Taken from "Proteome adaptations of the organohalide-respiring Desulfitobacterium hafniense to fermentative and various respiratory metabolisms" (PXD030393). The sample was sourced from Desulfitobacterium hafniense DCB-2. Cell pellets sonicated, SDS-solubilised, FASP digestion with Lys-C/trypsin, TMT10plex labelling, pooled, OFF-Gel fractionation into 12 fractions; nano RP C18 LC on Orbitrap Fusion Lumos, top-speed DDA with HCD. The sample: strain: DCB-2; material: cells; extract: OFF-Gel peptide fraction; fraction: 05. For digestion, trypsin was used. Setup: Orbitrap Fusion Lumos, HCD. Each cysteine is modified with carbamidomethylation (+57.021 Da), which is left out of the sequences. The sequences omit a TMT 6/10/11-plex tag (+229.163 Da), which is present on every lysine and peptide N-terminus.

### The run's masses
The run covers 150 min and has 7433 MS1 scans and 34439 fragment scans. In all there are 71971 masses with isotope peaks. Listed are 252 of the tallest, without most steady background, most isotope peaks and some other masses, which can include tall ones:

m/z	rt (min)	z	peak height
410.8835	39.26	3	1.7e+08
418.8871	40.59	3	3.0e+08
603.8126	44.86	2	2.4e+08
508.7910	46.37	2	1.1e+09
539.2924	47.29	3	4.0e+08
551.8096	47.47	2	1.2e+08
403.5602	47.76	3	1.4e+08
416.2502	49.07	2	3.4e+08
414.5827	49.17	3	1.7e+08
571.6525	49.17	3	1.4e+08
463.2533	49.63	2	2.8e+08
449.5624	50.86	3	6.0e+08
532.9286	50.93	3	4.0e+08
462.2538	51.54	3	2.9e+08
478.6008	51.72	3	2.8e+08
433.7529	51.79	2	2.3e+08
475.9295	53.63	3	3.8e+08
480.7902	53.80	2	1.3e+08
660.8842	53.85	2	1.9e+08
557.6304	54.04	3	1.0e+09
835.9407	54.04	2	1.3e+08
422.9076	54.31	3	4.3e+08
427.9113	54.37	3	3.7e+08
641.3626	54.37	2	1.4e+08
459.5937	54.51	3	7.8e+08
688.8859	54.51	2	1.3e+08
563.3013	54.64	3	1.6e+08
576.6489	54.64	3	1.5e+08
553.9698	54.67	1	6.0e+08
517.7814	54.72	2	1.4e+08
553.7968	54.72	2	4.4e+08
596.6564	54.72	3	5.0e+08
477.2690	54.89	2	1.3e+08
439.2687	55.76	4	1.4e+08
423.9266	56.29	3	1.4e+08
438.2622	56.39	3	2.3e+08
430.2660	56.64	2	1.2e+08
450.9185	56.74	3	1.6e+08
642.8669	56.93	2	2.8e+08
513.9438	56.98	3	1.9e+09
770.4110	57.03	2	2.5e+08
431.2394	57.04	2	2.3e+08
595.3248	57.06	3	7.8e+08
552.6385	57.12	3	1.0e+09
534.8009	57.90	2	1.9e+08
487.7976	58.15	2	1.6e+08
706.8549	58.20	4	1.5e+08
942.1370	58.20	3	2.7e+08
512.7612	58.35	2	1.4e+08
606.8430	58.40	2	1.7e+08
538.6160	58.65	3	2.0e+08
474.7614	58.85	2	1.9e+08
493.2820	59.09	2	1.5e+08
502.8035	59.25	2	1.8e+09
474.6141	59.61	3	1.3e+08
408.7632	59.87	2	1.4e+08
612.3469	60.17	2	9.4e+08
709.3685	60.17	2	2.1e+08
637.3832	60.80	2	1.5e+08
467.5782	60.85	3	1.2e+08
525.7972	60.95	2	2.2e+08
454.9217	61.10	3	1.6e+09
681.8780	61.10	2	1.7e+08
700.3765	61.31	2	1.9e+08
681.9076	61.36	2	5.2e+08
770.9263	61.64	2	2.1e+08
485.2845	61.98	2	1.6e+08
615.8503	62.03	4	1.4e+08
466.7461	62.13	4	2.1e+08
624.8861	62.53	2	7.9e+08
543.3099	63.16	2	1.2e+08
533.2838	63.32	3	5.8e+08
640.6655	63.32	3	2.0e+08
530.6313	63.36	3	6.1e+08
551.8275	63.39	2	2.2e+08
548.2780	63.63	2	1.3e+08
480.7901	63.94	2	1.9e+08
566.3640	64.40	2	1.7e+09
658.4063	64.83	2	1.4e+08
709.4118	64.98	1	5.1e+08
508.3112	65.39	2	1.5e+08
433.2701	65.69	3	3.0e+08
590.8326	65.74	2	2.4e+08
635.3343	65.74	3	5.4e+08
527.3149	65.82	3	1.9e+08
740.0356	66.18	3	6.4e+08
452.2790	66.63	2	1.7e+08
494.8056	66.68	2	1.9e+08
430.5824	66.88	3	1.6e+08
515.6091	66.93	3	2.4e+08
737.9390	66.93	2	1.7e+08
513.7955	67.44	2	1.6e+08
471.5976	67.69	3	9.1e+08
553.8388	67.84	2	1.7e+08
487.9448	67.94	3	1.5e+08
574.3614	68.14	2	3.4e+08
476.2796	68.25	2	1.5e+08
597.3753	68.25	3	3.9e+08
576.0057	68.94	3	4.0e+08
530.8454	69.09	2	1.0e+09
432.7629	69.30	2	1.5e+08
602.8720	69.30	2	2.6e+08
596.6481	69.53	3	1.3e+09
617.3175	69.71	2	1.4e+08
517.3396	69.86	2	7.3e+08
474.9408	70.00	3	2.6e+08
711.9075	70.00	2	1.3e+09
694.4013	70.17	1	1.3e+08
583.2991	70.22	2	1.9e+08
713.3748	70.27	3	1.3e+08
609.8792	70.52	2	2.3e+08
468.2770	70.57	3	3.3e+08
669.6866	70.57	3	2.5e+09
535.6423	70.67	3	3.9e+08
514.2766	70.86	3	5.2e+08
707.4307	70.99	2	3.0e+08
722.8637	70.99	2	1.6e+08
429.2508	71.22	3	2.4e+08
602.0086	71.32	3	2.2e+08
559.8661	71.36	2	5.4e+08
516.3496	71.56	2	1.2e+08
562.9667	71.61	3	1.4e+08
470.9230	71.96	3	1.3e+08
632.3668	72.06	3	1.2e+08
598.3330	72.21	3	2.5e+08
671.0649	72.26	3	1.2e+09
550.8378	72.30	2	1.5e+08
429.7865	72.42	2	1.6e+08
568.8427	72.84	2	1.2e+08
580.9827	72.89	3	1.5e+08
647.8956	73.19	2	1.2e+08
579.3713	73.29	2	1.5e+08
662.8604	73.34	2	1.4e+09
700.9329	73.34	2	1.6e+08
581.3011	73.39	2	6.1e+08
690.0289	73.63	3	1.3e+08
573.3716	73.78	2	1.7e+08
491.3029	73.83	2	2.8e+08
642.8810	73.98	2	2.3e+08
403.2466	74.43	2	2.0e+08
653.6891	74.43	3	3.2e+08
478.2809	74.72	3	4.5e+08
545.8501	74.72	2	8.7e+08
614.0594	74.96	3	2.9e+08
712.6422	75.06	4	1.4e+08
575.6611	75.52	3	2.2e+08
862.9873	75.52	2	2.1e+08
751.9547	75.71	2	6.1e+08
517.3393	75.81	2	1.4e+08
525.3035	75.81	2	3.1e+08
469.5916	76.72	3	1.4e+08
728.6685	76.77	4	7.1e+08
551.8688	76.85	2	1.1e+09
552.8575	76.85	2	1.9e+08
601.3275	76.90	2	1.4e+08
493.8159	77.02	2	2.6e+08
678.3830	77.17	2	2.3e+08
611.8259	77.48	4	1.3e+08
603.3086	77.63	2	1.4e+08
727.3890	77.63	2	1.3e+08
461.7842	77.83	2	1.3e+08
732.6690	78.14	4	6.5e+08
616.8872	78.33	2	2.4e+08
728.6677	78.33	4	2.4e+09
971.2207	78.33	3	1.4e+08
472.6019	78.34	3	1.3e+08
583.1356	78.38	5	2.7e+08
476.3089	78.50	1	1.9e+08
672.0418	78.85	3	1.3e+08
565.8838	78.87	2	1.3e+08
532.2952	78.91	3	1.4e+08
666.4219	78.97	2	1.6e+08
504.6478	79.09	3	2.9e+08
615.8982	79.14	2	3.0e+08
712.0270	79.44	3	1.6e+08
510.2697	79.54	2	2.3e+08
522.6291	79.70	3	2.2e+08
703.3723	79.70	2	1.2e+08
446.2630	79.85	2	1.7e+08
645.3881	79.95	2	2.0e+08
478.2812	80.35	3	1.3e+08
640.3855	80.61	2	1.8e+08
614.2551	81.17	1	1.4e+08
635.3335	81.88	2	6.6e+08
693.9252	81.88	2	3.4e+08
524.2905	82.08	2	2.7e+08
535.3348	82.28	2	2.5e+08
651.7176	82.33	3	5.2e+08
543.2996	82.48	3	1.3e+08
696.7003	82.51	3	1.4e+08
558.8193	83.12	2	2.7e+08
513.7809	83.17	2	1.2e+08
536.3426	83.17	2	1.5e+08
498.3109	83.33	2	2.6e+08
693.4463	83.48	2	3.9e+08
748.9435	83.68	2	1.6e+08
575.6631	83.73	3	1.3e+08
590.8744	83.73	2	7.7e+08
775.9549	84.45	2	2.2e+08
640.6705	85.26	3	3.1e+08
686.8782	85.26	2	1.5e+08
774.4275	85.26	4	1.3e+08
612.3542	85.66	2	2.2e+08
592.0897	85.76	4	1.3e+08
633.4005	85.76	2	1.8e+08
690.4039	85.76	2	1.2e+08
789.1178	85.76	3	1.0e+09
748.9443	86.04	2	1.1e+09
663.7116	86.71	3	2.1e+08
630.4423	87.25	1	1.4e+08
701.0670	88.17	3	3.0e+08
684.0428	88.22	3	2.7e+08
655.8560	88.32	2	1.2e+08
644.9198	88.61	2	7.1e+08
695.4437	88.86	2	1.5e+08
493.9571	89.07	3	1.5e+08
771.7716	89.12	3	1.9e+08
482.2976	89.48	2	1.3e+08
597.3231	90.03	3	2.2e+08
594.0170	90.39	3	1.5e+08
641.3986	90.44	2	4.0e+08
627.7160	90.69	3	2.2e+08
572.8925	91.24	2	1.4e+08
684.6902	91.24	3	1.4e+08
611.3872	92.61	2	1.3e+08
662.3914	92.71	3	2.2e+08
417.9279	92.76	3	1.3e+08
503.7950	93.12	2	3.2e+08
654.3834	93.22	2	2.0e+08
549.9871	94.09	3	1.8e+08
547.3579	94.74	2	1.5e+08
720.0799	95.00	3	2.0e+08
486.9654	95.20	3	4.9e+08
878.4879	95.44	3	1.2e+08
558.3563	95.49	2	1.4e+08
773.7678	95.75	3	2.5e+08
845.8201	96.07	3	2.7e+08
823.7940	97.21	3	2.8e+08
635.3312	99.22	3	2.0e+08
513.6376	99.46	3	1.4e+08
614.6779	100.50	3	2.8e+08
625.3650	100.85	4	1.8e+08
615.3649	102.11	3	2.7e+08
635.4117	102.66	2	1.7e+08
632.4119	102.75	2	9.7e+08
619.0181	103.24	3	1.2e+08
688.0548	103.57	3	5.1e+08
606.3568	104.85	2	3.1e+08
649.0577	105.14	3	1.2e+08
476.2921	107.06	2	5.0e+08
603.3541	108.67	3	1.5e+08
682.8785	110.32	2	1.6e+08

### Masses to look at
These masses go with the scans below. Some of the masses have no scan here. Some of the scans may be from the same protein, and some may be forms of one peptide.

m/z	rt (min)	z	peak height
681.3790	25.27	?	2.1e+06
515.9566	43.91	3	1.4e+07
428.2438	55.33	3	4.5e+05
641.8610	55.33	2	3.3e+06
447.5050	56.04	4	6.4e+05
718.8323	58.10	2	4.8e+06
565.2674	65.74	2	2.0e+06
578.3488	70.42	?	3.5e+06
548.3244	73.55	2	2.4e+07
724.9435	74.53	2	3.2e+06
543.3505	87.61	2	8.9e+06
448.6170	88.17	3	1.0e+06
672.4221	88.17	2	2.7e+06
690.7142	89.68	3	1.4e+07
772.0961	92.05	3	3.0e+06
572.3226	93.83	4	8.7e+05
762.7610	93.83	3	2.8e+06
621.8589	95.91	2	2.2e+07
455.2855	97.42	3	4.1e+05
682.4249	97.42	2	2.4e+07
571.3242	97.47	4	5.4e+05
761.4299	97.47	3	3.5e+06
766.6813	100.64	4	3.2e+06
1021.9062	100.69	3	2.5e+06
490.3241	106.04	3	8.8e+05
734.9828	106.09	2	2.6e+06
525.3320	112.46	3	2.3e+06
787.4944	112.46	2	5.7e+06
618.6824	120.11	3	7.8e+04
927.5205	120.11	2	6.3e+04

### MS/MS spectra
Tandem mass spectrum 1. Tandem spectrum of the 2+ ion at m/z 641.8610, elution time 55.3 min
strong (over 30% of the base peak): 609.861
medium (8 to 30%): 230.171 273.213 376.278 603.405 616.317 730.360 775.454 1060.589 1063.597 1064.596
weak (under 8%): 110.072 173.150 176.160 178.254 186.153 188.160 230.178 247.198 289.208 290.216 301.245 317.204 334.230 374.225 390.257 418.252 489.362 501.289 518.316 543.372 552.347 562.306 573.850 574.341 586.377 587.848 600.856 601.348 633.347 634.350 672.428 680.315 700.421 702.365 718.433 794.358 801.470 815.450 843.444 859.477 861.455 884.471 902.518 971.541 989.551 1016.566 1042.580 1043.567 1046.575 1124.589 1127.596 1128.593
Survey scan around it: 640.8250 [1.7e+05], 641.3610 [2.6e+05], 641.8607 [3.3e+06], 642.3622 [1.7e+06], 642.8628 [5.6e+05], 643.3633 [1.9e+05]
Peak assignments:
  376.278 y1
  489.362 y2
  603.405 y3
  718.433 y4
  317.204 b1
  418.252 b2
  680.315 b4
  794.358 b5
  586.377 y3-NH3
  700.421 y4-H2O
  801.470 y5-CH4SO
  902.518 y6-CH4SO
  501.289 b3-CH4SO
  616.317 b4-CH4SO
  730.360 b5-CH4SO
  843.444 b6-CH4SO
  289.208 a1
  390.257 a2
  609.861 p-CH4SO++
  633.347 p-NH3++
  230.171 cleaved tag
Possible peptides: {"STM[Oxidation]DNIK": "confident, 99%"}
Source protein: Flagellar hook-associated protein 2 (Dhaf_4166, B8FTT2)

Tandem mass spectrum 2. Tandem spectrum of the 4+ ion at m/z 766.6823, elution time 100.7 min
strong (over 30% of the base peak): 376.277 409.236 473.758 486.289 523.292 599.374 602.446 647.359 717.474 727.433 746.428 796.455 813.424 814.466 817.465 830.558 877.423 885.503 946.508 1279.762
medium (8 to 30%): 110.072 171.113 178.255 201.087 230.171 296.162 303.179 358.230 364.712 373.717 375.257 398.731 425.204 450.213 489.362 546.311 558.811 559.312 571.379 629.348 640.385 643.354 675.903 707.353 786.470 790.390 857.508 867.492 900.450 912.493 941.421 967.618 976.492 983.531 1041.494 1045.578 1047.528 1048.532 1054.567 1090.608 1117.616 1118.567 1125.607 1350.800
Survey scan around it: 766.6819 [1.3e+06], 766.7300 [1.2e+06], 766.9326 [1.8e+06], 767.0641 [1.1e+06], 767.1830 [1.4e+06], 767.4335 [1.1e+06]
Peak assignments:
  376.277 y1
  489.362 y2
  602.446 y3
  717.474 y4
  830.558 y5
  967.618 y6
  1279.762 y9
  640.385 y9++
  1350.800 y10
  675.903 y10++
  358.230 b1
  486.289 b2
  599.374 b3
  727.433 b4
  814.466 b5
  885.503 b6
  796.455 b5-H2O
  867.492 b6-H2O
  571.379 a3
  786.470 a5
  857.508 a6
  296.162 int PPT
  425.204 int PPTE
  110.072 immonium H
  230.171 cleaved tag
Possible peptides: {"QQIQSAPPTEGSLFAPTNHLDLIK": "confident, 99%"}
Source protein: DEAD/DEAH box helicase domain protein (Dhaf_3073, B8G035)
Probable second peptide in the scan: TSGATVAEVAAAVSM[Oxidation]GSLM[Oxidation]GAR, charge 3, m/z 766.73; its peaks: y3 303.179, y4 450.213, b4 546.311, b5 647.359, y7 707.353, b6 746.428, b7 817.465, y9 941.421, b8 946.508, b9 1045.578

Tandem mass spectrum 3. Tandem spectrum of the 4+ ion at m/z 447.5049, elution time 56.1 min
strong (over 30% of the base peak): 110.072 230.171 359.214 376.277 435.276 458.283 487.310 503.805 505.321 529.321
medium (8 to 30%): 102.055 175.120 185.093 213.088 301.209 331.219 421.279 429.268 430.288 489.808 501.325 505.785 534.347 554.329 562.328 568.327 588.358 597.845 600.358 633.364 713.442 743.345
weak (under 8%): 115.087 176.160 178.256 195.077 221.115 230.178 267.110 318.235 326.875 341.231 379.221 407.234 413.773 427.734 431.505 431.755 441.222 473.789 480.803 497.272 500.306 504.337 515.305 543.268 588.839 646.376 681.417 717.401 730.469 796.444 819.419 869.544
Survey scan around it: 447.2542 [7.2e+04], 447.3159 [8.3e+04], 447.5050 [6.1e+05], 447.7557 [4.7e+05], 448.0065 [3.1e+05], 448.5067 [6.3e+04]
Peak assignments:
  376.277 y1
  505.321 y2
  359.214 b1
  458.283 b2
  529.321 b3
  600.358 b4
  713.442 b5
  869.544 b6
  435.276 b6++
  503.805 b7++
  568.327 b8++
  379.221 b8+++
  487.310 y2-H2O
  588.358 y3-CH4SO
  717.401 y4-CH4SO
  331.219 a1
  430.288 a2
  501.325 a3
  431.505 p-CH4SO++++
  267.110 int HE
  341.231 int ALR
  102.055 immonium E
  110.072 immonium H
  230.171 cleaved tag
  431.755 p-CH4SO++++ M+1
Possible peptides: {"EVAALRHEM[Oxidation]EK": "confident, 99%"}
Source protein: Small ribosomal subunit protein uS2 (rpsB, B8FRG5)

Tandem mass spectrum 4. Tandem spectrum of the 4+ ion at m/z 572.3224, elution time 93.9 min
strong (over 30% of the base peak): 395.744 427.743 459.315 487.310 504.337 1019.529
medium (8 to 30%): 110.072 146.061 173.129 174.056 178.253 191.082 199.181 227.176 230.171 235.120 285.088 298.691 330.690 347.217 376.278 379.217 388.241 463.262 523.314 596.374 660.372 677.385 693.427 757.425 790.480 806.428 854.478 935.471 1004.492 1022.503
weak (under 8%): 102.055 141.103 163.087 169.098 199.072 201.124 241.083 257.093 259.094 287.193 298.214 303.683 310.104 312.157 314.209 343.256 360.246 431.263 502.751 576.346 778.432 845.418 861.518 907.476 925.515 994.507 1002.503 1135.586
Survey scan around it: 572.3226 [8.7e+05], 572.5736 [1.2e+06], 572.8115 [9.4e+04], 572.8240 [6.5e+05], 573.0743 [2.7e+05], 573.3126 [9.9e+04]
Peak assignments:
  376.278 y1
  523.314 y2
  660.372 y3
  330.690 y3++
  757.425 y4
  379.217 y4++
  854.478 y5
  427.743 y5++
  925.515 y6
  463.262 y6++
  576.346 y8++
  287.193 b1
  388.241 b2
  487.310 b3
  677.385 b4
  806.428 b5
  935.471 b6
  1022.503 b7
  1135.586 b8
  596.374 y3-CH4SO
  298.691 y3-CH4SO++
  693.427 y4-CH4SO
  347.217 y4-CH4SO++
  790.480 y5-CH4SO
  395.744 y5-CH4SO++
  861.518 y6-CH4SO
  431.263 y6-CH4SO++
  1004.492 b7-H2O
  360.246 a2
  459.315 a3
  778.432 a5
  907.476 a6
  994.507 a7
  141.103 int AP-CO
  169.098 int AP
  173.129 int TV-CO
  199.181 int II-CO
  201.124 int TV
  227.176 int II
  235.120 int PH
  241.083 int EE-H2O
  259.094 int EE
  298.214 int ILA
  314.209 int SII
  102.055 immonium E
  110.072 immonium H
  230.171 cleaved tag
Possible peptides: {"GTVW[Trp->Kynurenin]EESIILAPPHM[Oxidation]K": "fairly confident, 90%"}
Source protein: DEAD/DEAH box helicase domain protein (Dhaf_3073, B8G035)

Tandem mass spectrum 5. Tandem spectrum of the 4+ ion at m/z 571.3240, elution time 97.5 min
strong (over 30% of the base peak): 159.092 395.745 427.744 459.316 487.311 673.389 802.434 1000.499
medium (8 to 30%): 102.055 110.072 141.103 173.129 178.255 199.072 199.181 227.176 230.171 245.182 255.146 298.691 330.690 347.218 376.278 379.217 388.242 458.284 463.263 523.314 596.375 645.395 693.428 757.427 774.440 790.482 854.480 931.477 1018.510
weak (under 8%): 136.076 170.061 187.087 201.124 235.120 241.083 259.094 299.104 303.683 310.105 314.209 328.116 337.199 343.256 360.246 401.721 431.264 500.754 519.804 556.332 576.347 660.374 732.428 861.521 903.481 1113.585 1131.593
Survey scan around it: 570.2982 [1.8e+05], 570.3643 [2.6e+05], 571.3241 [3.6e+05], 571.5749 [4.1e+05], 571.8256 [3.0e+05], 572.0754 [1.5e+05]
Relative to scan 4, the neutral mass is about 3.99 Da lighter. Recurring here: that scan's y3, y3++, y4, y4++, y5, y5++, y6++ and y8++. Moved by the same mass: that scan's b4 to 673.389, b5 to 802.434, b6 to 931.477, b7 to 1018.510, b8 to 1131.593.
Peak assignments:
  376.278 y1
  523.314 y2
  660.374 y3
  330.690 y3++
  757.427 y4
  379.217 y4++
  854.480 y5
  427.744 y5++
  463.263 y6++
  519.804 y7++
  576.347 y8++
  388.242 b2
  487.311 b3
  673.389 b4
  802.434 b5
  931.477 b6
  1018.510 b7
  1131.593 b8
  596.375 y3-CH4SO
  298.691 y3-CH4SO++
  693.428 y4-CH4SO
  347.218 y4-CH4SO++
  790.482 y5-CH4SO
  395.745 y5-CH4SO++
  861.521 y6-CH4SO
  431.264 y6-CH4SO++
  1000.499 b7-H2O
  1113.585 b8-H2O
  360.246 a2
  459.316 a3
  645.395 a4
  774.440 a5
  903.481 a6
  173.129 int TV-CO
  199.181 int II-CO
  201.124 int TV
  227.176 int II
  235.120 int PH
  241.083 int EE-H2O
  259.094 int EE
  314.209 int SII
  102.055 immonium E
  110.072 immonium H
  159.092 immonium W
  230.171 cleaved tag
Possible peptides: {"GTVWEESIILAPPHM[Oxidation]K": "confident, 99%"}
Source protein: DEAD/DEAH box helicase domain protein (Dhaf_3073, B8G035)

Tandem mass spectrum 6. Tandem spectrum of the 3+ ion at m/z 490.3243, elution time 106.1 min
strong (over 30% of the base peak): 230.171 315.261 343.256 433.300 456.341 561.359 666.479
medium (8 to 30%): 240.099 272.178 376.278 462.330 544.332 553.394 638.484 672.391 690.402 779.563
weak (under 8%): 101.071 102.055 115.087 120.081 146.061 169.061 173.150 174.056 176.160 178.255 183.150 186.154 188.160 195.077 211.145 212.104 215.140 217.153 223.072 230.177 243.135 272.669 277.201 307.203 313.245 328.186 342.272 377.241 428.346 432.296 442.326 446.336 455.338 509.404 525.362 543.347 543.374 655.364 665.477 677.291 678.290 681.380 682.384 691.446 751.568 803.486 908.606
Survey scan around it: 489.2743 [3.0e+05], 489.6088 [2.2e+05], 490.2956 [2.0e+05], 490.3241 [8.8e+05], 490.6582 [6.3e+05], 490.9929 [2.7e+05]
Peak assignments:
  376.278 y1
  433.300 y2
  217.153 y2++
  561.359 y3
  690.402 y4
  803.486 y5
  343.256 b1
  456.341 b2
  553.394 b3
  666.479 b4
  779.563 b5
  908.606 b6
  543.347 y3-H2O
  544.332 y3-NH3
  272.669 y3-NH3++
  672.391 y4-H2O
  315.261 a1
  428.346 a2
  638.484 a4
  751.568 a5
  183.150 int LP-CO
  211.145 int LP
  215.140 int IE-CO
  243.135 int IE
  101.071 immonium Q
  102.055 immonium E
  230.171 cleaved tag
Possible peptides: {"LLPLIEQGK": "confident, 99%"}
Source protein: Anti-sigma factor antagonist (Dhaf_4431, B8FVN4)

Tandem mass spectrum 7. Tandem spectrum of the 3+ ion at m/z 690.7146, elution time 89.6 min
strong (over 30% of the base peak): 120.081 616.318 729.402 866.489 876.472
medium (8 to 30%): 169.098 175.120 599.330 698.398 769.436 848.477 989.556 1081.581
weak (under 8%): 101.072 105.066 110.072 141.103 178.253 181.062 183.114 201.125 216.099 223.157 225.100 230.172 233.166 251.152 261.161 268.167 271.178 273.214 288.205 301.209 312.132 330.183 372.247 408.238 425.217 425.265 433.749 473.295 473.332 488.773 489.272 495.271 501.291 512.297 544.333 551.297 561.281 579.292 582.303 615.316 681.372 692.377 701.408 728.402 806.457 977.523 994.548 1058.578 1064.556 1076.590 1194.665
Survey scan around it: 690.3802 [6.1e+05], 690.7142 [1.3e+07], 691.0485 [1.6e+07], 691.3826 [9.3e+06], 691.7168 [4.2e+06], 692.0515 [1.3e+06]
Peak assignments:
  175.120 y1
  288.205 y2
  425.265 y3
  512.297 y4
  599.330 y5
  698.398 y6
  769.436 y7
  866.489 y8
  433.749 y8++
  994.548 y9
  1081.581 y10
  1194.665 y11
  301.209 b1
  372.247 b2
  501.291 b3
  616.318 b4
  729.402 b5
  876.472 b6
  989.556 b7
  1076.590 b8
  271.178 y2-NH3
  408.238 y3-NH3
  495.271 y4-NH3
  582.303 y5-NH3
  681.372 y6-NH3
  848.477 y8-H2O
  977.523 y9-NH3
  488.773 y9-H2O++
  1064.556 y10-NH3
  1058.578 b8-H2O
  273.214 a1
  473.295 a3
  701.408 a5
  141.103 int PA-CO
  169.098 int PA
  183.114 int LS-H2O
  201.125 int LS
  216.099 int SQ
  223.157 int HI-CO
  225.100 int SH
  233.166 int LF-CO
  251.152 int HI
  261.161 int LF
  268.167 int PAV
  312.132 int SSH
  425.217 int SSHI
  489.272 int DLFL
  579.292 int PAVSSH
  101.072 immonium Q
  110.072 immonium H
  120.081 immonium F
  230.172 cleaved tag
Possible peptides: {"AAEDLFLSQPAVSSHIR": "confident, 99%"}
Source protein: Transcriptional regulator, LysR family (Dhaf_1148, B8G0Z2)

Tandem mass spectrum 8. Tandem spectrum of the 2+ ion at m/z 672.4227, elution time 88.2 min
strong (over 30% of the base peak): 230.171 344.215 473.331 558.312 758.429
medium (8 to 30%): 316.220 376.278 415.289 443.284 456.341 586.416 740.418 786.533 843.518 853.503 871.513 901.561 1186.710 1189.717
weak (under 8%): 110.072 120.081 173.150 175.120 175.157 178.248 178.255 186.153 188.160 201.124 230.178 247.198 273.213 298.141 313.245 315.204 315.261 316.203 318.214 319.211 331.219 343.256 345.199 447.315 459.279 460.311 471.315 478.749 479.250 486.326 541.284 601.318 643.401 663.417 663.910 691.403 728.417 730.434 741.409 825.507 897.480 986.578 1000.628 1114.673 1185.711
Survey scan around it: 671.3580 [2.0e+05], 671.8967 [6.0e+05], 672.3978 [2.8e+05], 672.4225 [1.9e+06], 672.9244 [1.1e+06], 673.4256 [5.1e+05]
Peak assignments:
  376.278 y1
  473.331 y2
  586.416 y3
  786.533 y5
  901.561 y6
  1000.628 y7
  344.215 b1
  443.284 b2
  558.312 b3
  758.429 b5
  871.513 b6
  541.284 b3-NH3
  740.418 b5-H2O
  741.409 b5-NH3
  853.503 b6-H2O
  316.220 a1
  415.289 a2
  730.434 a5
  843.518 a6
  663.417 p-H2O++
  663.910 p-NH3++
  201.124 int LS
  230.171 cleaved tag
Possible peptides: {"NVDLSLPK": "confident, 99%"}
Source protein: Proteinase inhibitor I4 serpin (Dhaf_0296, B8G0U4)

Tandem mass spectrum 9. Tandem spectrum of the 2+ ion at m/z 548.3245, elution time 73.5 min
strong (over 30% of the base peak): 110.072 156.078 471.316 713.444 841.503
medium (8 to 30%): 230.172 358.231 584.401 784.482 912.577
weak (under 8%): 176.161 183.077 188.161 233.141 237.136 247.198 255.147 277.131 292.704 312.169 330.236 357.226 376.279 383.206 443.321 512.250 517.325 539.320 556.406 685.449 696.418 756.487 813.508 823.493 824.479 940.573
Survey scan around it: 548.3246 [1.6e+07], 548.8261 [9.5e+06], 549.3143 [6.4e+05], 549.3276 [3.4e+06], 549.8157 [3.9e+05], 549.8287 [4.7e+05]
Peak assignments:
  156.078 y1
  255.147 y2
  312.169 y3
  383.206 y4
  512.250 y5
  358.231 b1
  471.316 b2
  584.401 b3
  713.444 b4
  784.482 b5
  841.503 b6
  940.573 b7
  237.136 y2-H2O
  696.418 b4-NH3
  823.493 b6-H2O
  824.479 b6-NH3
  330.236 a1
  443.321 a2
  556.406 a3
  685.449 a4
  756.487 a5
  813.508 a6
  912.577 a7
  539.320 p-H2O++
  110.072 immonium H
  230.172 cleaved tag
Possible peptides: {"QLLEAGVH": "confident, 99%"}
Source protein: Small ribosomal subunit protein uS2 (rpsB, B8FRG5)

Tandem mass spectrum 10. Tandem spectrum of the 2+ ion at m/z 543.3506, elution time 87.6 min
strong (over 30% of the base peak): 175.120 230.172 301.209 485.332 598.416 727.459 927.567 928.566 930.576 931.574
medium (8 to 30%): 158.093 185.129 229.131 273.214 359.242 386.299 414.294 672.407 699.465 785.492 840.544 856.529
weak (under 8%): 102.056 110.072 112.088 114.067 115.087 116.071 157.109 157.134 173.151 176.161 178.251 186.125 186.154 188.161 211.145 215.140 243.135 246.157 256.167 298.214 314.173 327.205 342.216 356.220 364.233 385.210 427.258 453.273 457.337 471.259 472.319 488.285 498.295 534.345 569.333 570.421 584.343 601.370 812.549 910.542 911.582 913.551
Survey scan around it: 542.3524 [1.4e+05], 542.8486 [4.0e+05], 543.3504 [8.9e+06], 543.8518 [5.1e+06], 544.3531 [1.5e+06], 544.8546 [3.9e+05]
Peak assignments:
  175.120 y1
  246.157 y2
  359.242 y3
  488.285 y4
  601.370 y5
  672.407 y6
  785.492 y7
  301.209 b1
  414.294 b2
  485.332 b3
  598.416 b4
  727.459 b5
  840.544 b6
  911.582 b7
  157.109 y1-H2O
  158.093 y1-NH3
  229.131 y2-NH3
  342.216 y3-NH3
  471.259 y4-NH3
  584.343 y5-NH3
  273.214 a1
  386.299 a2
  457.337 a3
  570.421 a4
  699.465 a5
  812.549 a6
  534.345 p-H2O++
  157.134 int IA-CO
  185.129 int IA
  215.140 int LE-CO
  243.135 int LE
  298.214 int IAL
  314.173 int ALE
  356.220 int LEL
  427.258 int IALE
  102.056 immonium E
  112.088 immonium R-NH3
  230.172 cleaved tag
Possible peptides: {"AIALELAR": "confident, 99%"}
Source protein: 3-oxoacyl-[acyl-carrier-protein] reductase (Dhaf_3817, B8FRS3)

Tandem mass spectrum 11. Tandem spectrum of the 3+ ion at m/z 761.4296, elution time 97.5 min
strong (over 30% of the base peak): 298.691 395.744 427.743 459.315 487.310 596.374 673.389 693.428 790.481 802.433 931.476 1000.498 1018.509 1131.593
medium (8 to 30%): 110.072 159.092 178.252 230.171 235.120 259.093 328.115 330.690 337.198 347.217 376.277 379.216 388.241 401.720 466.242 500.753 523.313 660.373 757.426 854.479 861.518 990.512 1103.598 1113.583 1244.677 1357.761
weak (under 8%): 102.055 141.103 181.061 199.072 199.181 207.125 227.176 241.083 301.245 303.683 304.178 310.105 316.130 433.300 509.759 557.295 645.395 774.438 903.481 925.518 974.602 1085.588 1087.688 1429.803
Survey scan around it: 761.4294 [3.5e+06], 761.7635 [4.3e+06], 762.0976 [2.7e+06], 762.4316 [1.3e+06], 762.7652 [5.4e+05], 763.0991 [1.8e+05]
The same neutral mass as scan 5, at another charge and at about the same time. The peaks in common include scan 5's y1, y2, y3, y3++, y4, y4++, y5 and y5++.
Peak assignments:
  376.277 y1
  523.313 y2
  660.373 y3
  330.690 y3++
  757.426 y4
  379.216 y4++
  854.479 y5
  427.743 y5++
  925.518 y6
  388.241 b2
  487.310 b3
  673.389 b4
  802.433 b5
  931.476 b6
  1018.509 b7
  1131.593 b8
  1244.677 b9
  1357.761 b10
  596.374 y3-CH4SO
  298.691 y3-CH4SO++
  693.428 y4-CH4SO
  347.217 y4-CH4SO++
  790.481 y5-CH4SO
  395.744 y5-CH4SO++
  861.518 y6-CH4SO
  974.602 y7-CH4SO
  1087.688 y8-CH4SO
  1000.498 b7-H2O
  1113.583 b8-H2O
  459.315 a3
  645.395 a4
  774.438 a5
  903.481 a6
  990.512 a7
  1103.598 a8
  199.181 int II-CO
  207.125 int PH-CO
  227.176 int II
  235.120 int PH
  241.083 int EE-H2O
  259.093 int EE
  316.130 int WE
  102.055 immonium E
  110.072 immonium H
  159.092 immonium W
  230.171 cleaved tag
Possible peptides: {"GTVWEESIILAPPHM[Oxidation]K": "confident, 99%"}
Source protein: DEAD/DEAH box helicase domain protein (Dhaf_3073, B8G035)

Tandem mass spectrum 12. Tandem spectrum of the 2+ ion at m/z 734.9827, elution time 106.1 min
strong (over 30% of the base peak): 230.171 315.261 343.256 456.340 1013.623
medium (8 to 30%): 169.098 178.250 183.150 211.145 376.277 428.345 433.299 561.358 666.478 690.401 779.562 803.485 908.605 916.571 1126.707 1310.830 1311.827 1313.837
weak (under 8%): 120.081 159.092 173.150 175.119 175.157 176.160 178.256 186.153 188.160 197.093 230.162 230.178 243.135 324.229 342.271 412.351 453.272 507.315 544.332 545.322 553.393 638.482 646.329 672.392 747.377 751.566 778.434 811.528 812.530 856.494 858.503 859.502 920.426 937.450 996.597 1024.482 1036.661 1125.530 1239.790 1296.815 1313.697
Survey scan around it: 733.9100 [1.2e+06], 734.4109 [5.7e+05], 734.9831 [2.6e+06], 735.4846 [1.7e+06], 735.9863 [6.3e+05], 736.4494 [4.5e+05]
Same neutral mass as scan 6, in a different charge state and at about the same time. The peaks in common include that scan's b4, b5, b6, y1, y2, y3, y4 and y5.
Peak assignments:
  376.277 y1
  433.299 y2
  561.358 y3
  690.401 y4
  803.485 y5
  916.571 y6
  1013.623 y7
  507.315 y7++
  1126.707 y8
  343.256 b1
  456.340 b2
  553.393 b3
  666.478 b4
  779.562 b5
  908.605 b6
  1036.661 b7
  544.332 y3-NH3
  672.392 y4-H2O
  996.597 y7-NH3
  315.261 a1
  428.345 a2
  638.482 a4
  751.566 a5
  183.150 int LP-CO
  211.145 int LP
  243.135 int IE
  324.229 int LPL
  453.272 int PLIE
  230.171 cleaved tag
Possible peptides: {"LLPLIEQGK": "confident, 99%"}
Source protein: Anti-sigma factor antagonist (Dhaf_4431, B8FVN4)

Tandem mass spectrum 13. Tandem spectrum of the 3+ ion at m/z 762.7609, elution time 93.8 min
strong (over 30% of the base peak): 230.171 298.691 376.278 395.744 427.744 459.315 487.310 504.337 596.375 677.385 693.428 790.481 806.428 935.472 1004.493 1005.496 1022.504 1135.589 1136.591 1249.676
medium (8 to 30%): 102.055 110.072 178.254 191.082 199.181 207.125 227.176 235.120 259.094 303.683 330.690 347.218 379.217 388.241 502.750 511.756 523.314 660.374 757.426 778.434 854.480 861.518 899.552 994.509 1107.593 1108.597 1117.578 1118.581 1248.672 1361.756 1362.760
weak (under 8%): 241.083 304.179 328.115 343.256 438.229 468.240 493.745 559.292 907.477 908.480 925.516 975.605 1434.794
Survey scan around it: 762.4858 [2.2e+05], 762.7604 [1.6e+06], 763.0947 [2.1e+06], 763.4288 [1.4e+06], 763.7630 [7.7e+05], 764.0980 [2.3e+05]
The same neutral mass as scan 4, in a different charge state and at about the same time. Shared peaks include scan 4's y2, y3, y3++, y4, y4++, y5, y5++ and y6.
Peak assignments:
  376.278 y1
  523.314 y2
  660.374 y3
  330.690 y3++
  757.426 y4
  379.217 y4++
  854.480 y5
  427.744 y5++
  925.516 y6
  388.241 b2
  487.310 b3
  677.385 b4
  806.428 b5
  935.472 b6
  1022.504 b7
  1135.589 b8
  1248.672 b9
  1361.756 b10
  596.375 y3-CH4SO
  298.691 y3-CH4SO++
  693.428 y4-CH4SO
  347.218 y4-CH4SO++
  790.481 y5-CH4SO
  395.744 y5-CH4SO++
  861.518 y6-CH4SO
  1004.493 b7-H2O
  1117.578 b8-H2O
  459.315 a3
  778.434 a5
  907.477 a6
  994.509 a7
  1107.593 a8
  199.181 int II-CO
  207.125 int PH-CO
  227.176 int II
  235.120 int PH
  241.083 int EE-H2O
  259.094 int EE
  102.055 immonium E
  110.072 immonium H
  230.171 cleaved tag
  908.480 a6 M+1
  1005.496 b7-H2O M+1
  1108.597 a8 M+1
  1118.581 b8-H2O M+1
  1136.591 b8 M+1
  1249.676 b9 M+1
  1362.760 b10 M+1
Possible peptides: {"GTVW[Trp->Kynurenin]EESIILAPPHM[Oxidation]K": "fairly confident, 90%"}
Source protein: DEAD/DEAH box helicase domain protein (Dhaf_3073, B8G035)

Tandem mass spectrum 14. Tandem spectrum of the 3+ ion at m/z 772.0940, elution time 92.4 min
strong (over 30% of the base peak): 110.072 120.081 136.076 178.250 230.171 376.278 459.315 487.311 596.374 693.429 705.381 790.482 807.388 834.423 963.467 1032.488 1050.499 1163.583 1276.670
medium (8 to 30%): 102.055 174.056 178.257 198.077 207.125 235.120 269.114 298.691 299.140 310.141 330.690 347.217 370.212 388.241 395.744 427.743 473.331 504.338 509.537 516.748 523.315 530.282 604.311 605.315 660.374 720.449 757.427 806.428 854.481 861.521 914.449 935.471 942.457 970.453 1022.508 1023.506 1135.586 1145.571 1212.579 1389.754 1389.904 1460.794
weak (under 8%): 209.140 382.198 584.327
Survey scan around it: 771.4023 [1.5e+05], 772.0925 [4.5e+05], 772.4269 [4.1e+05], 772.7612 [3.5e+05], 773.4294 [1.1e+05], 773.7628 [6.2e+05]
Relative to scan 11, the neutral mass is about 31.99 Da heavier. The peaks in common include that scan's b3, y1, y2, y3, y3++, y4, y5 and y5++. Moved by the same mass: scan 11's b4 to 705.381, b5 to 834.423, b6 to 963.467, b7 to 1050.499, b8 to 1163.583.
Peak assignments:
  376.278 y1
  523.315 y2
  660.374 y3
  330.690 y3++
  757.427 y4
  854.481 y5
  427.743 y5++
  388.241 b2
  487.311 b3
  705.381 b4
  834.423 b5
  963.467 b6
  1050.499 b7
  1163.583 b8
  1276.670 b9
  1389.754 b10
  1460.794 b11
  596.374 y3-CH4SO
  298.691 y3-CH4SO++
  693.429 y4-CH4SO
  790.482 y5-CH4SO
  395.744 y5-CH4SO++
  861.521 y6-CH4SO
  1032.488 b7-H2O
  1145.571 b8-H2O
  459.315 a3
  806.428 a5
  935.471 a6
  1022.508 a7
  1135.586 a8
  207.125 int PH-CO
  235.120 int PH
  102.055 immonium E
  110.072 immonium H
  230.171 cleaved tag
Possible peptides: {"GTVW[Dioxidation]EESIILAPPHM[Oxidation]K": "fairly confident, 90%"}
Source protein: DEAD/DEAH box helicase domain protein (Dhaf_3073, B8G035)

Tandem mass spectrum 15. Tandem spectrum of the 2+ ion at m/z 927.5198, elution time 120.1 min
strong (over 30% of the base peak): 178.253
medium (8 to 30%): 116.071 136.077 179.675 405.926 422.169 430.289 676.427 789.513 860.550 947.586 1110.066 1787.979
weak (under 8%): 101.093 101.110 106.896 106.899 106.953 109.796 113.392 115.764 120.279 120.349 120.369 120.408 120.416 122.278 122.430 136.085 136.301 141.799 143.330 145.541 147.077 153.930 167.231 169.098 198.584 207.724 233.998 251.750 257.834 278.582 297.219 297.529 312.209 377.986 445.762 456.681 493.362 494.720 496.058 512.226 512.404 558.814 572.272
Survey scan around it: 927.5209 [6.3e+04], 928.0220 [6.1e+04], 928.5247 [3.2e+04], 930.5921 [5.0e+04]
Peak assignments:
  147.077 y1
  430.289 b2
  676.427 b4
  789.513 b5
  860.550 b6
  947.586 b7
  136.077 immonium Y
Possible peptides: {"TVVFLASPAASYITGQ": "fairly confident, 85%", "none of these": "doubtful, 15%"}
Source protein: 3-oxoacyl-[acyl-carrier-protein] reductase (Dhaf_3817, B8FRS3)

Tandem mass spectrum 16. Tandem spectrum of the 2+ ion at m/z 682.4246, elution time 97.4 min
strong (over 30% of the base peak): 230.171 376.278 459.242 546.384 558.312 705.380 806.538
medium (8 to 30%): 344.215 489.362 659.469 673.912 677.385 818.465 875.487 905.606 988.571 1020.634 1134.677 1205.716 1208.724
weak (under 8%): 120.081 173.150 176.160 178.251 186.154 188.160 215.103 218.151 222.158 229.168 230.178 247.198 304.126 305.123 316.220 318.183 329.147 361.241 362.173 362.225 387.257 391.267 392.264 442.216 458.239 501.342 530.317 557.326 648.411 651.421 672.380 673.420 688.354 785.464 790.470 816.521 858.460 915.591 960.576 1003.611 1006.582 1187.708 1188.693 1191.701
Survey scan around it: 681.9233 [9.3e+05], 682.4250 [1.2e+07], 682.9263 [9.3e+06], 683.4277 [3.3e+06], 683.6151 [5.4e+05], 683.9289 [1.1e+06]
Peak assignments:
  376.278 y1
  489.362 y2
  546.384 y3
  659.469 y4
  806.538 y5
  905.606 y6
  1020.634 y7
  344.215 b1
  459.242 b2
  558.312 b3
  705.380 b4
  818.465 b5
  875.487 b6
  988.571 b7
  1003.611 y7-NH3
  442.216 b2-NH3
  688.354 b4-NH3
  858.460 b6-NH3
  316.220 a1
  530.317 a3
  677.385 a4
  790.470 a5
  960.576 a7
  673.420 p-H2O++
  673.912 p-NH3++
  215.103 int DV
  318.183 int FLG
  362.173 int DVF
  120.081 immonium F
  230.171 cleaved tag
Possible peptides: {"NDVFLGLK": "confident, 99%"}
Source protein: DUF1330 domain-containing protein (Dhaf_0517, B8FUT8)

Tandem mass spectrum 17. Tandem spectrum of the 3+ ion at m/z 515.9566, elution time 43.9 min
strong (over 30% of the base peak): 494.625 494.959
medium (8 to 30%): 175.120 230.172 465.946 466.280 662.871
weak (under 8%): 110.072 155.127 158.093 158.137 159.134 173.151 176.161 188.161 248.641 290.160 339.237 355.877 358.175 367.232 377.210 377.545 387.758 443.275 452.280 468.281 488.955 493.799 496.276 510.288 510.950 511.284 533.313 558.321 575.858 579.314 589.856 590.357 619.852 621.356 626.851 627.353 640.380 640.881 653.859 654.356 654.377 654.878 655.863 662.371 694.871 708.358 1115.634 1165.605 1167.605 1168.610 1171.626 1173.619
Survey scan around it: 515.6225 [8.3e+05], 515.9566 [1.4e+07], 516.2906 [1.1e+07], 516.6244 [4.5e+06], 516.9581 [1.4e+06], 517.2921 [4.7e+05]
Peak assignments:
  175.120 y1
  387.758 y4++
  452.280 y5++
  367.232 b1
  496.276 b2
  248.641 b2++
  158.093 y1-NH3
  443.275 y5-H2O++
  1115.634 y7-CH4SO
  579.314 b3-CH4SO
  708.358 b4-CH4SO
  339.237 a1
  468.281 a2
  494.625 p-CH4SO+++
  110.072 immonium H
  230.172 cleaved tag
Possible peptides: {"HEM[Oxidation]EKLER": "fairly confident, 90%"}
Source protein: Small ribosomal subunit protein uS2 (rpsB, B8FRG5)

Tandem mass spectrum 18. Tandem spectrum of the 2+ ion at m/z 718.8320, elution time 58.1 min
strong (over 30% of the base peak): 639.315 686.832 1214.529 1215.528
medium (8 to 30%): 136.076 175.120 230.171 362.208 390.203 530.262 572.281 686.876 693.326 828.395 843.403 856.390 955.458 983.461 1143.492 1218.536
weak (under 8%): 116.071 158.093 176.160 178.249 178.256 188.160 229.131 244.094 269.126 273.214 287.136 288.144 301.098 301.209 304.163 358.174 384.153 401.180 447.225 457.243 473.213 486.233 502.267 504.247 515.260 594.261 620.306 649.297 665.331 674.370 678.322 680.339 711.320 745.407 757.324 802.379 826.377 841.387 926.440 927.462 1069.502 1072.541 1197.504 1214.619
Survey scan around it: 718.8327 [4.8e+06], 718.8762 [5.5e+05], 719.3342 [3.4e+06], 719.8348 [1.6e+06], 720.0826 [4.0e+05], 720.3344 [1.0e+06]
Peak assignments:
  175.120 y1
  304.163 y2
  680.339 y5
  843.403 y6
  390.203 b1
  447.225 b2
  594.261 b3
  757.324 b4
  158.093 y1-NH3
  287.136 y2-NH3
  401.180 y3-NH3
  826.377 y6-NH3
  926.440 y7-CH4SO
  983.461 y8-CH4SO
  530.262 b3-CH4SO
  693.326 b4-CH4SO
  856.390 b5-CH4SO
  955.458 b6-CH4SO
  1069.502 b7-CH4SO
  362.208 a1
  686.832 p-CH4SO++
  136.076 immonium Y
  230.171 cleaved tag
Possible peptides: {"CGM[Oxidation]YYVNER": "confident, 98%"}
Source protein: Small ribosomal subunit protein uS2 (rpsB, B8FRG5)

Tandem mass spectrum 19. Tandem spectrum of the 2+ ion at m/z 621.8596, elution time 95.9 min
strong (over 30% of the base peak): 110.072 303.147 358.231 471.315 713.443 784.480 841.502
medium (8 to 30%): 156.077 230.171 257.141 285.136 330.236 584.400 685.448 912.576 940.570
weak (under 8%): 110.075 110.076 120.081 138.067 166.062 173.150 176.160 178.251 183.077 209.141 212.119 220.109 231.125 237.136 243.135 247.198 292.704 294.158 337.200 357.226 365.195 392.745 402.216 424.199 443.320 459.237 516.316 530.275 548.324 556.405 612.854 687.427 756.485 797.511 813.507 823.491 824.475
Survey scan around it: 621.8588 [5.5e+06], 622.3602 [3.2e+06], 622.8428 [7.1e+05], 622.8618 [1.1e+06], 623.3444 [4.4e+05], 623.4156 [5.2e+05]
Compared with scan 9, this peptide measures about 147.07 Da heavier. Shared peaks include that scan's b1, b2, b3, b4, b5, b6 and b7. Shifted by that mass: scan 9's y1 to 303.147 (y2 here), y2 to 402.216 (y3 here), y3 to 459.237 (y4 here), y4 to 530.275 (y5 here).
Peak assignments:
  303.147 y2
  402.216 y3
  459.237 y4
  530.275 y5
  358.231 b1
  471.315 b2
  584.400 b3
  713.443 b4
  784.480 b5
  841.502 b6
  940.570 b7
  285.136 y2-H2O
  823.491 b6-H2O
  824.475 b6-NH3
  330.236 a1
  443.320 a2
  556.405 a3
  685.448 a4
  756.485 a5
  813.507 a6
  912.576 a7
  612.854 p-H2O++
  209.141 int VH-CO
  237.136 int VH
  243.135 int LE
  294.158 int GVH
  365.195 int AGVH
  110.072 immonium H
  120.081 immonium F
  230.171 cleaved tag
Possible peptides: {"QLLEAGVHF": "confident, 99%"}
Source protein: Small ribosomal subunit protein uS2 (rpsB, B8FRG5)

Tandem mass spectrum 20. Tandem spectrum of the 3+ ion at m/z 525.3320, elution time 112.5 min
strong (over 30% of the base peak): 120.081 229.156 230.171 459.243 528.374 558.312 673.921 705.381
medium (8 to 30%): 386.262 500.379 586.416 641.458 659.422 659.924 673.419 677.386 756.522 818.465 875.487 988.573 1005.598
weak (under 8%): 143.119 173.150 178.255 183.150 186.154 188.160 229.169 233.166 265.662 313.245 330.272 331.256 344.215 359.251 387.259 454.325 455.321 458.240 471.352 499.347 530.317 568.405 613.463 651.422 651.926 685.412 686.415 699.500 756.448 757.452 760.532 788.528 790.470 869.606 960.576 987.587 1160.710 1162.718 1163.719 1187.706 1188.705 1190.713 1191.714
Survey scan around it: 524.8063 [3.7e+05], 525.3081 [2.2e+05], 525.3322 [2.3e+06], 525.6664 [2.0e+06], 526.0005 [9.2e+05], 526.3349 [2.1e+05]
Relative to scan 16, the neutral mass is about 210.14 Da heavier. The peaks in common include scan 16's b1, b2, b3, b4, b5, b6 and b7. Moved by the same mass: scan 16's y1 to 586.416 (y3 here), y2 to 699.500 (y4 here), y3 to 756.522 (y5 here), y4 to 869.606 (y6 here).
Peak assignments:
  229.156 y2
  586.416 y3
  699.500 y4
  756.522 y5
  869.606 y6
  344.215 b1
  459.243 b2
  558.312 b3
  705.381 b4
  818.465 b5
  875.487 b6
  988.573 b7
  673.419 b8++
  568.405 y3-H2O
  530.317 a3
  677.386 a4
  790.470 a5
  960.576 a7
  455.321 int KP
  471.352 int LK
  528.374 int GLK
  641.458 int LGLK
  120.081 immonium F
  230.171 cleaved tag
Possible peptides: {"NDVFLGLKPL": "confident, 99%"}
Source protein: DUF1330 domain-containing protein (Dhaf_0517, B8FUT8)

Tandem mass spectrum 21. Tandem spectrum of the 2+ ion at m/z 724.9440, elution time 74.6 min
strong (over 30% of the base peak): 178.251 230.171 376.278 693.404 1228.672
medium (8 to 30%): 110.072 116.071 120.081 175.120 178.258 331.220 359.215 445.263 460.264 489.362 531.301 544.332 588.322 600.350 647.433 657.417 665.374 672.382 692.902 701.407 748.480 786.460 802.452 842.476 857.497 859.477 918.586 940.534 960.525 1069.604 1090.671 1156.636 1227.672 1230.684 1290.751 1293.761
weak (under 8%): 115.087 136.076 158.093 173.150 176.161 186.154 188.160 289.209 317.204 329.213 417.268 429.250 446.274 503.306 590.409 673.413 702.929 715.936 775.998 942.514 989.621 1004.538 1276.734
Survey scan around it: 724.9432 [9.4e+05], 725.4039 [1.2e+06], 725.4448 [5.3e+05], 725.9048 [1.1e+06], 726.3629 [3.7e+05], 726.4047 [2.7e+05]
Peak assignments:
  376.278 y1
  489.362 y2
  590.409 y3
  647.433 y4
  748.480 y5
  918.586 y7
  989.621 y8
  1090.671 y9
  359.215 b1
  460.264 b2
  531.301 b3
  588.322 b4
  701.407 b5
  802.452 b6
  859.477 b7
  960.525 b8
  942.514 b8-H2O
  331.220 a1
  503.306 a3
  673.413 a5
  715.936 p-H2O++
  230.171 cleaved tag
Possible peptides: {"ETAGITGTIK": "tentative, 60%", "ETAGLTGTIK": "tentative, 40%"}
I/L variants: identical fragment masses.
Source protein: Flagellar hook-associated protein 2 (Dhaf_4166, B8FTT2)

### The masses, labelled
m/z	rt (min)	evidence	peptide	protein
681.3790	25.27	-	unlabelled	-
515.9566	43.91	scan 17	HEM[Oxidation]EKLER	rpsB
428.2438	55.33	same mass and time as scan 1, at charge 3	STM[Oxidation]DNIK	Flagellar hook-associated protein 2 (B8FTT2)
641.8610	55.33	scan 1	STM[Oxidation]DNIK	Flagellar hook-associated protein 2 (B8FTT2)
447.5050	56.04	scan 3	EVAALRHEM[Oxidation]EK	rpsB
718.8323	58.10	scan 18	CGM[Oxidation]YYVNER	rpsB
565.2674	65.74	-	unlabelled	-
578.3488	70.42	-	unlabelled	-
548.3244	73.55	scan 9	QLLEAGVH	rpsB
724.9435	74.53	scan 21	ETAGITGTIK (I or L uncertain)	Flagellar hook-associated protein 2 (B8FTT2)
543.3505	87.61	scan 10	AIALELAR	3-oxoacyl-[acyl-carrier-protein] reductase (B8FRS3)
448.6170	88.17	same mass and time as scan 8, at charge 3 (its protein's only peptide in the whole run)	NVDLSLPK	Proteinase inhibitor I4 serpin (B8G0U4) (rests on one peptide)
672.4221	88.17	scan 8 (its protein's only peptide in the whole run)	NVDLSLPK	Proteinase inhibitor I4 serpin (B8G0U4) (rests on one peptide)
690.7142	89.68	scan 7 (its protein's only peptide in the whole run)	AAEDLFLSQPAVSSHIR	Transcriptional regulator, LysR family (B8G0Z2) (rests on one peptide)
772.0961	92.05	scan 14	GTVW[Dioxidation]EESIILAPPHM[Oxidation]K	DEAD/DEAH box helicase domain protein (B8G035)
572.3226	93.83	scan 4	GTVW[Trp->Kynurenin]EESIILAPPHM[Oxidation]K	DEAD/DEAH box helicase domain protein (B8G035)
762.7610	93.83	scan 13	GTVW[Trp->Kynurenin]EESIILAPPHM[Oxidation]K	DEAD/DEAH box helicase domain protein (B8G035)
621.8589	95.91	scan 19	QLLEAGVHF	rpsB
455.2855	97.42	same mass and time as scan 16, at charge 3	NDVFLGLK	DUF1330 domain-containing protein (B8FUT8)
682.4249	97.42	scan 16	NDVFLGLK	DUF1330 domain-containing protein (B8FUT8)
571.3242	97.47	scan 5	GTVWEESIILAPPHM[Oxidation]K	DEAD/DEAH box helicase domain protein (B8G035)
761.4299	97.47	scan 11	GTVWEESIILAPPHM[Oxidation]K	DEAD/DEAH box helicase domain protein (B8G035)
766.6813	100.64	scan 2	QQIQSAPPTEGSLFAPTNHLDLIK	DEAD/DEAH box helicase domain protein (B8G035)
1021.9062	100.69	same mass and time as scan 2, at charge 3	QQIQSAPPTEGSLFAPTNHLDLIK	DEAD/DEAH box helicase domain protein (B8G035)
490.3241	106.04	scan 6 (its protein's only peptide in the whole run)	LLPLIEQGK	Anti-sigma factor antagonist (B8FVN4) (rests on one peptide)
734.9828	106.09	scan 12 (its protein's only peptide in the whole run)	LLPLIEQGK	Anti-sigma factor antagonist (B8FVN4) (rests on one peptide)
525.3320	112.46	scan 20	NDVFLGLKPL	DUF1330 domain-containing protein (B8FUT8)
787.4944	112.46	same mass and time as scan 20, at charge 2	NDVFLGLKPL	DUF1330 domain-containing protein (B8FUT8)
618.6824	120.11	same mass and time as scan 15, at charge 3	TVVFLASPAASYITGQ	3-oxoacyl-[acyl-carrier-protein] reductase (B8FRS3)
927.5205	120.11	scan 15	TVVFLASPAASYITGQ	3-oxoacyl-[acyl-carrier-protein] reductase (B8FRS3)

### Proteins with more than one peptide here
- Scans 1 and 21: 2 peptides of Flagellar hook-associated protein 2 (Dhaf_4166, B8FTT2). These scans cover residues 433-449 of its 510 residues.
- Scans 2, 4, 5, 11, 13 and 14: 2 peptides of DEAD/DEAH box helicase domain protein (Dhaf_3073, B8G035). These scans cover residues 148-163 and 224-247 of its 762 residues.
- Scans 3, 9, 17, 18 and 19: 5 peptides of Small ribosomal subunit protein uS2 (rpsB, B8FRG5). These scans cover residues 8-16, 87-95 and 133-146 of its 244 residues.
- Scans 10 and 15: 2 peptides of 3-oxoacyl-[acyl-carrier-protein] reductase (Dhaf_3817, B8FRS3). These scans cover residues 20-27 and 222-237 of its 247 residues.
- Scans 16 and 20: 2 peptides of DUF1330 domain-containing protein (Dhaf_0517, B8FUT8). These scans cover residues 74-83 of its 96 residues.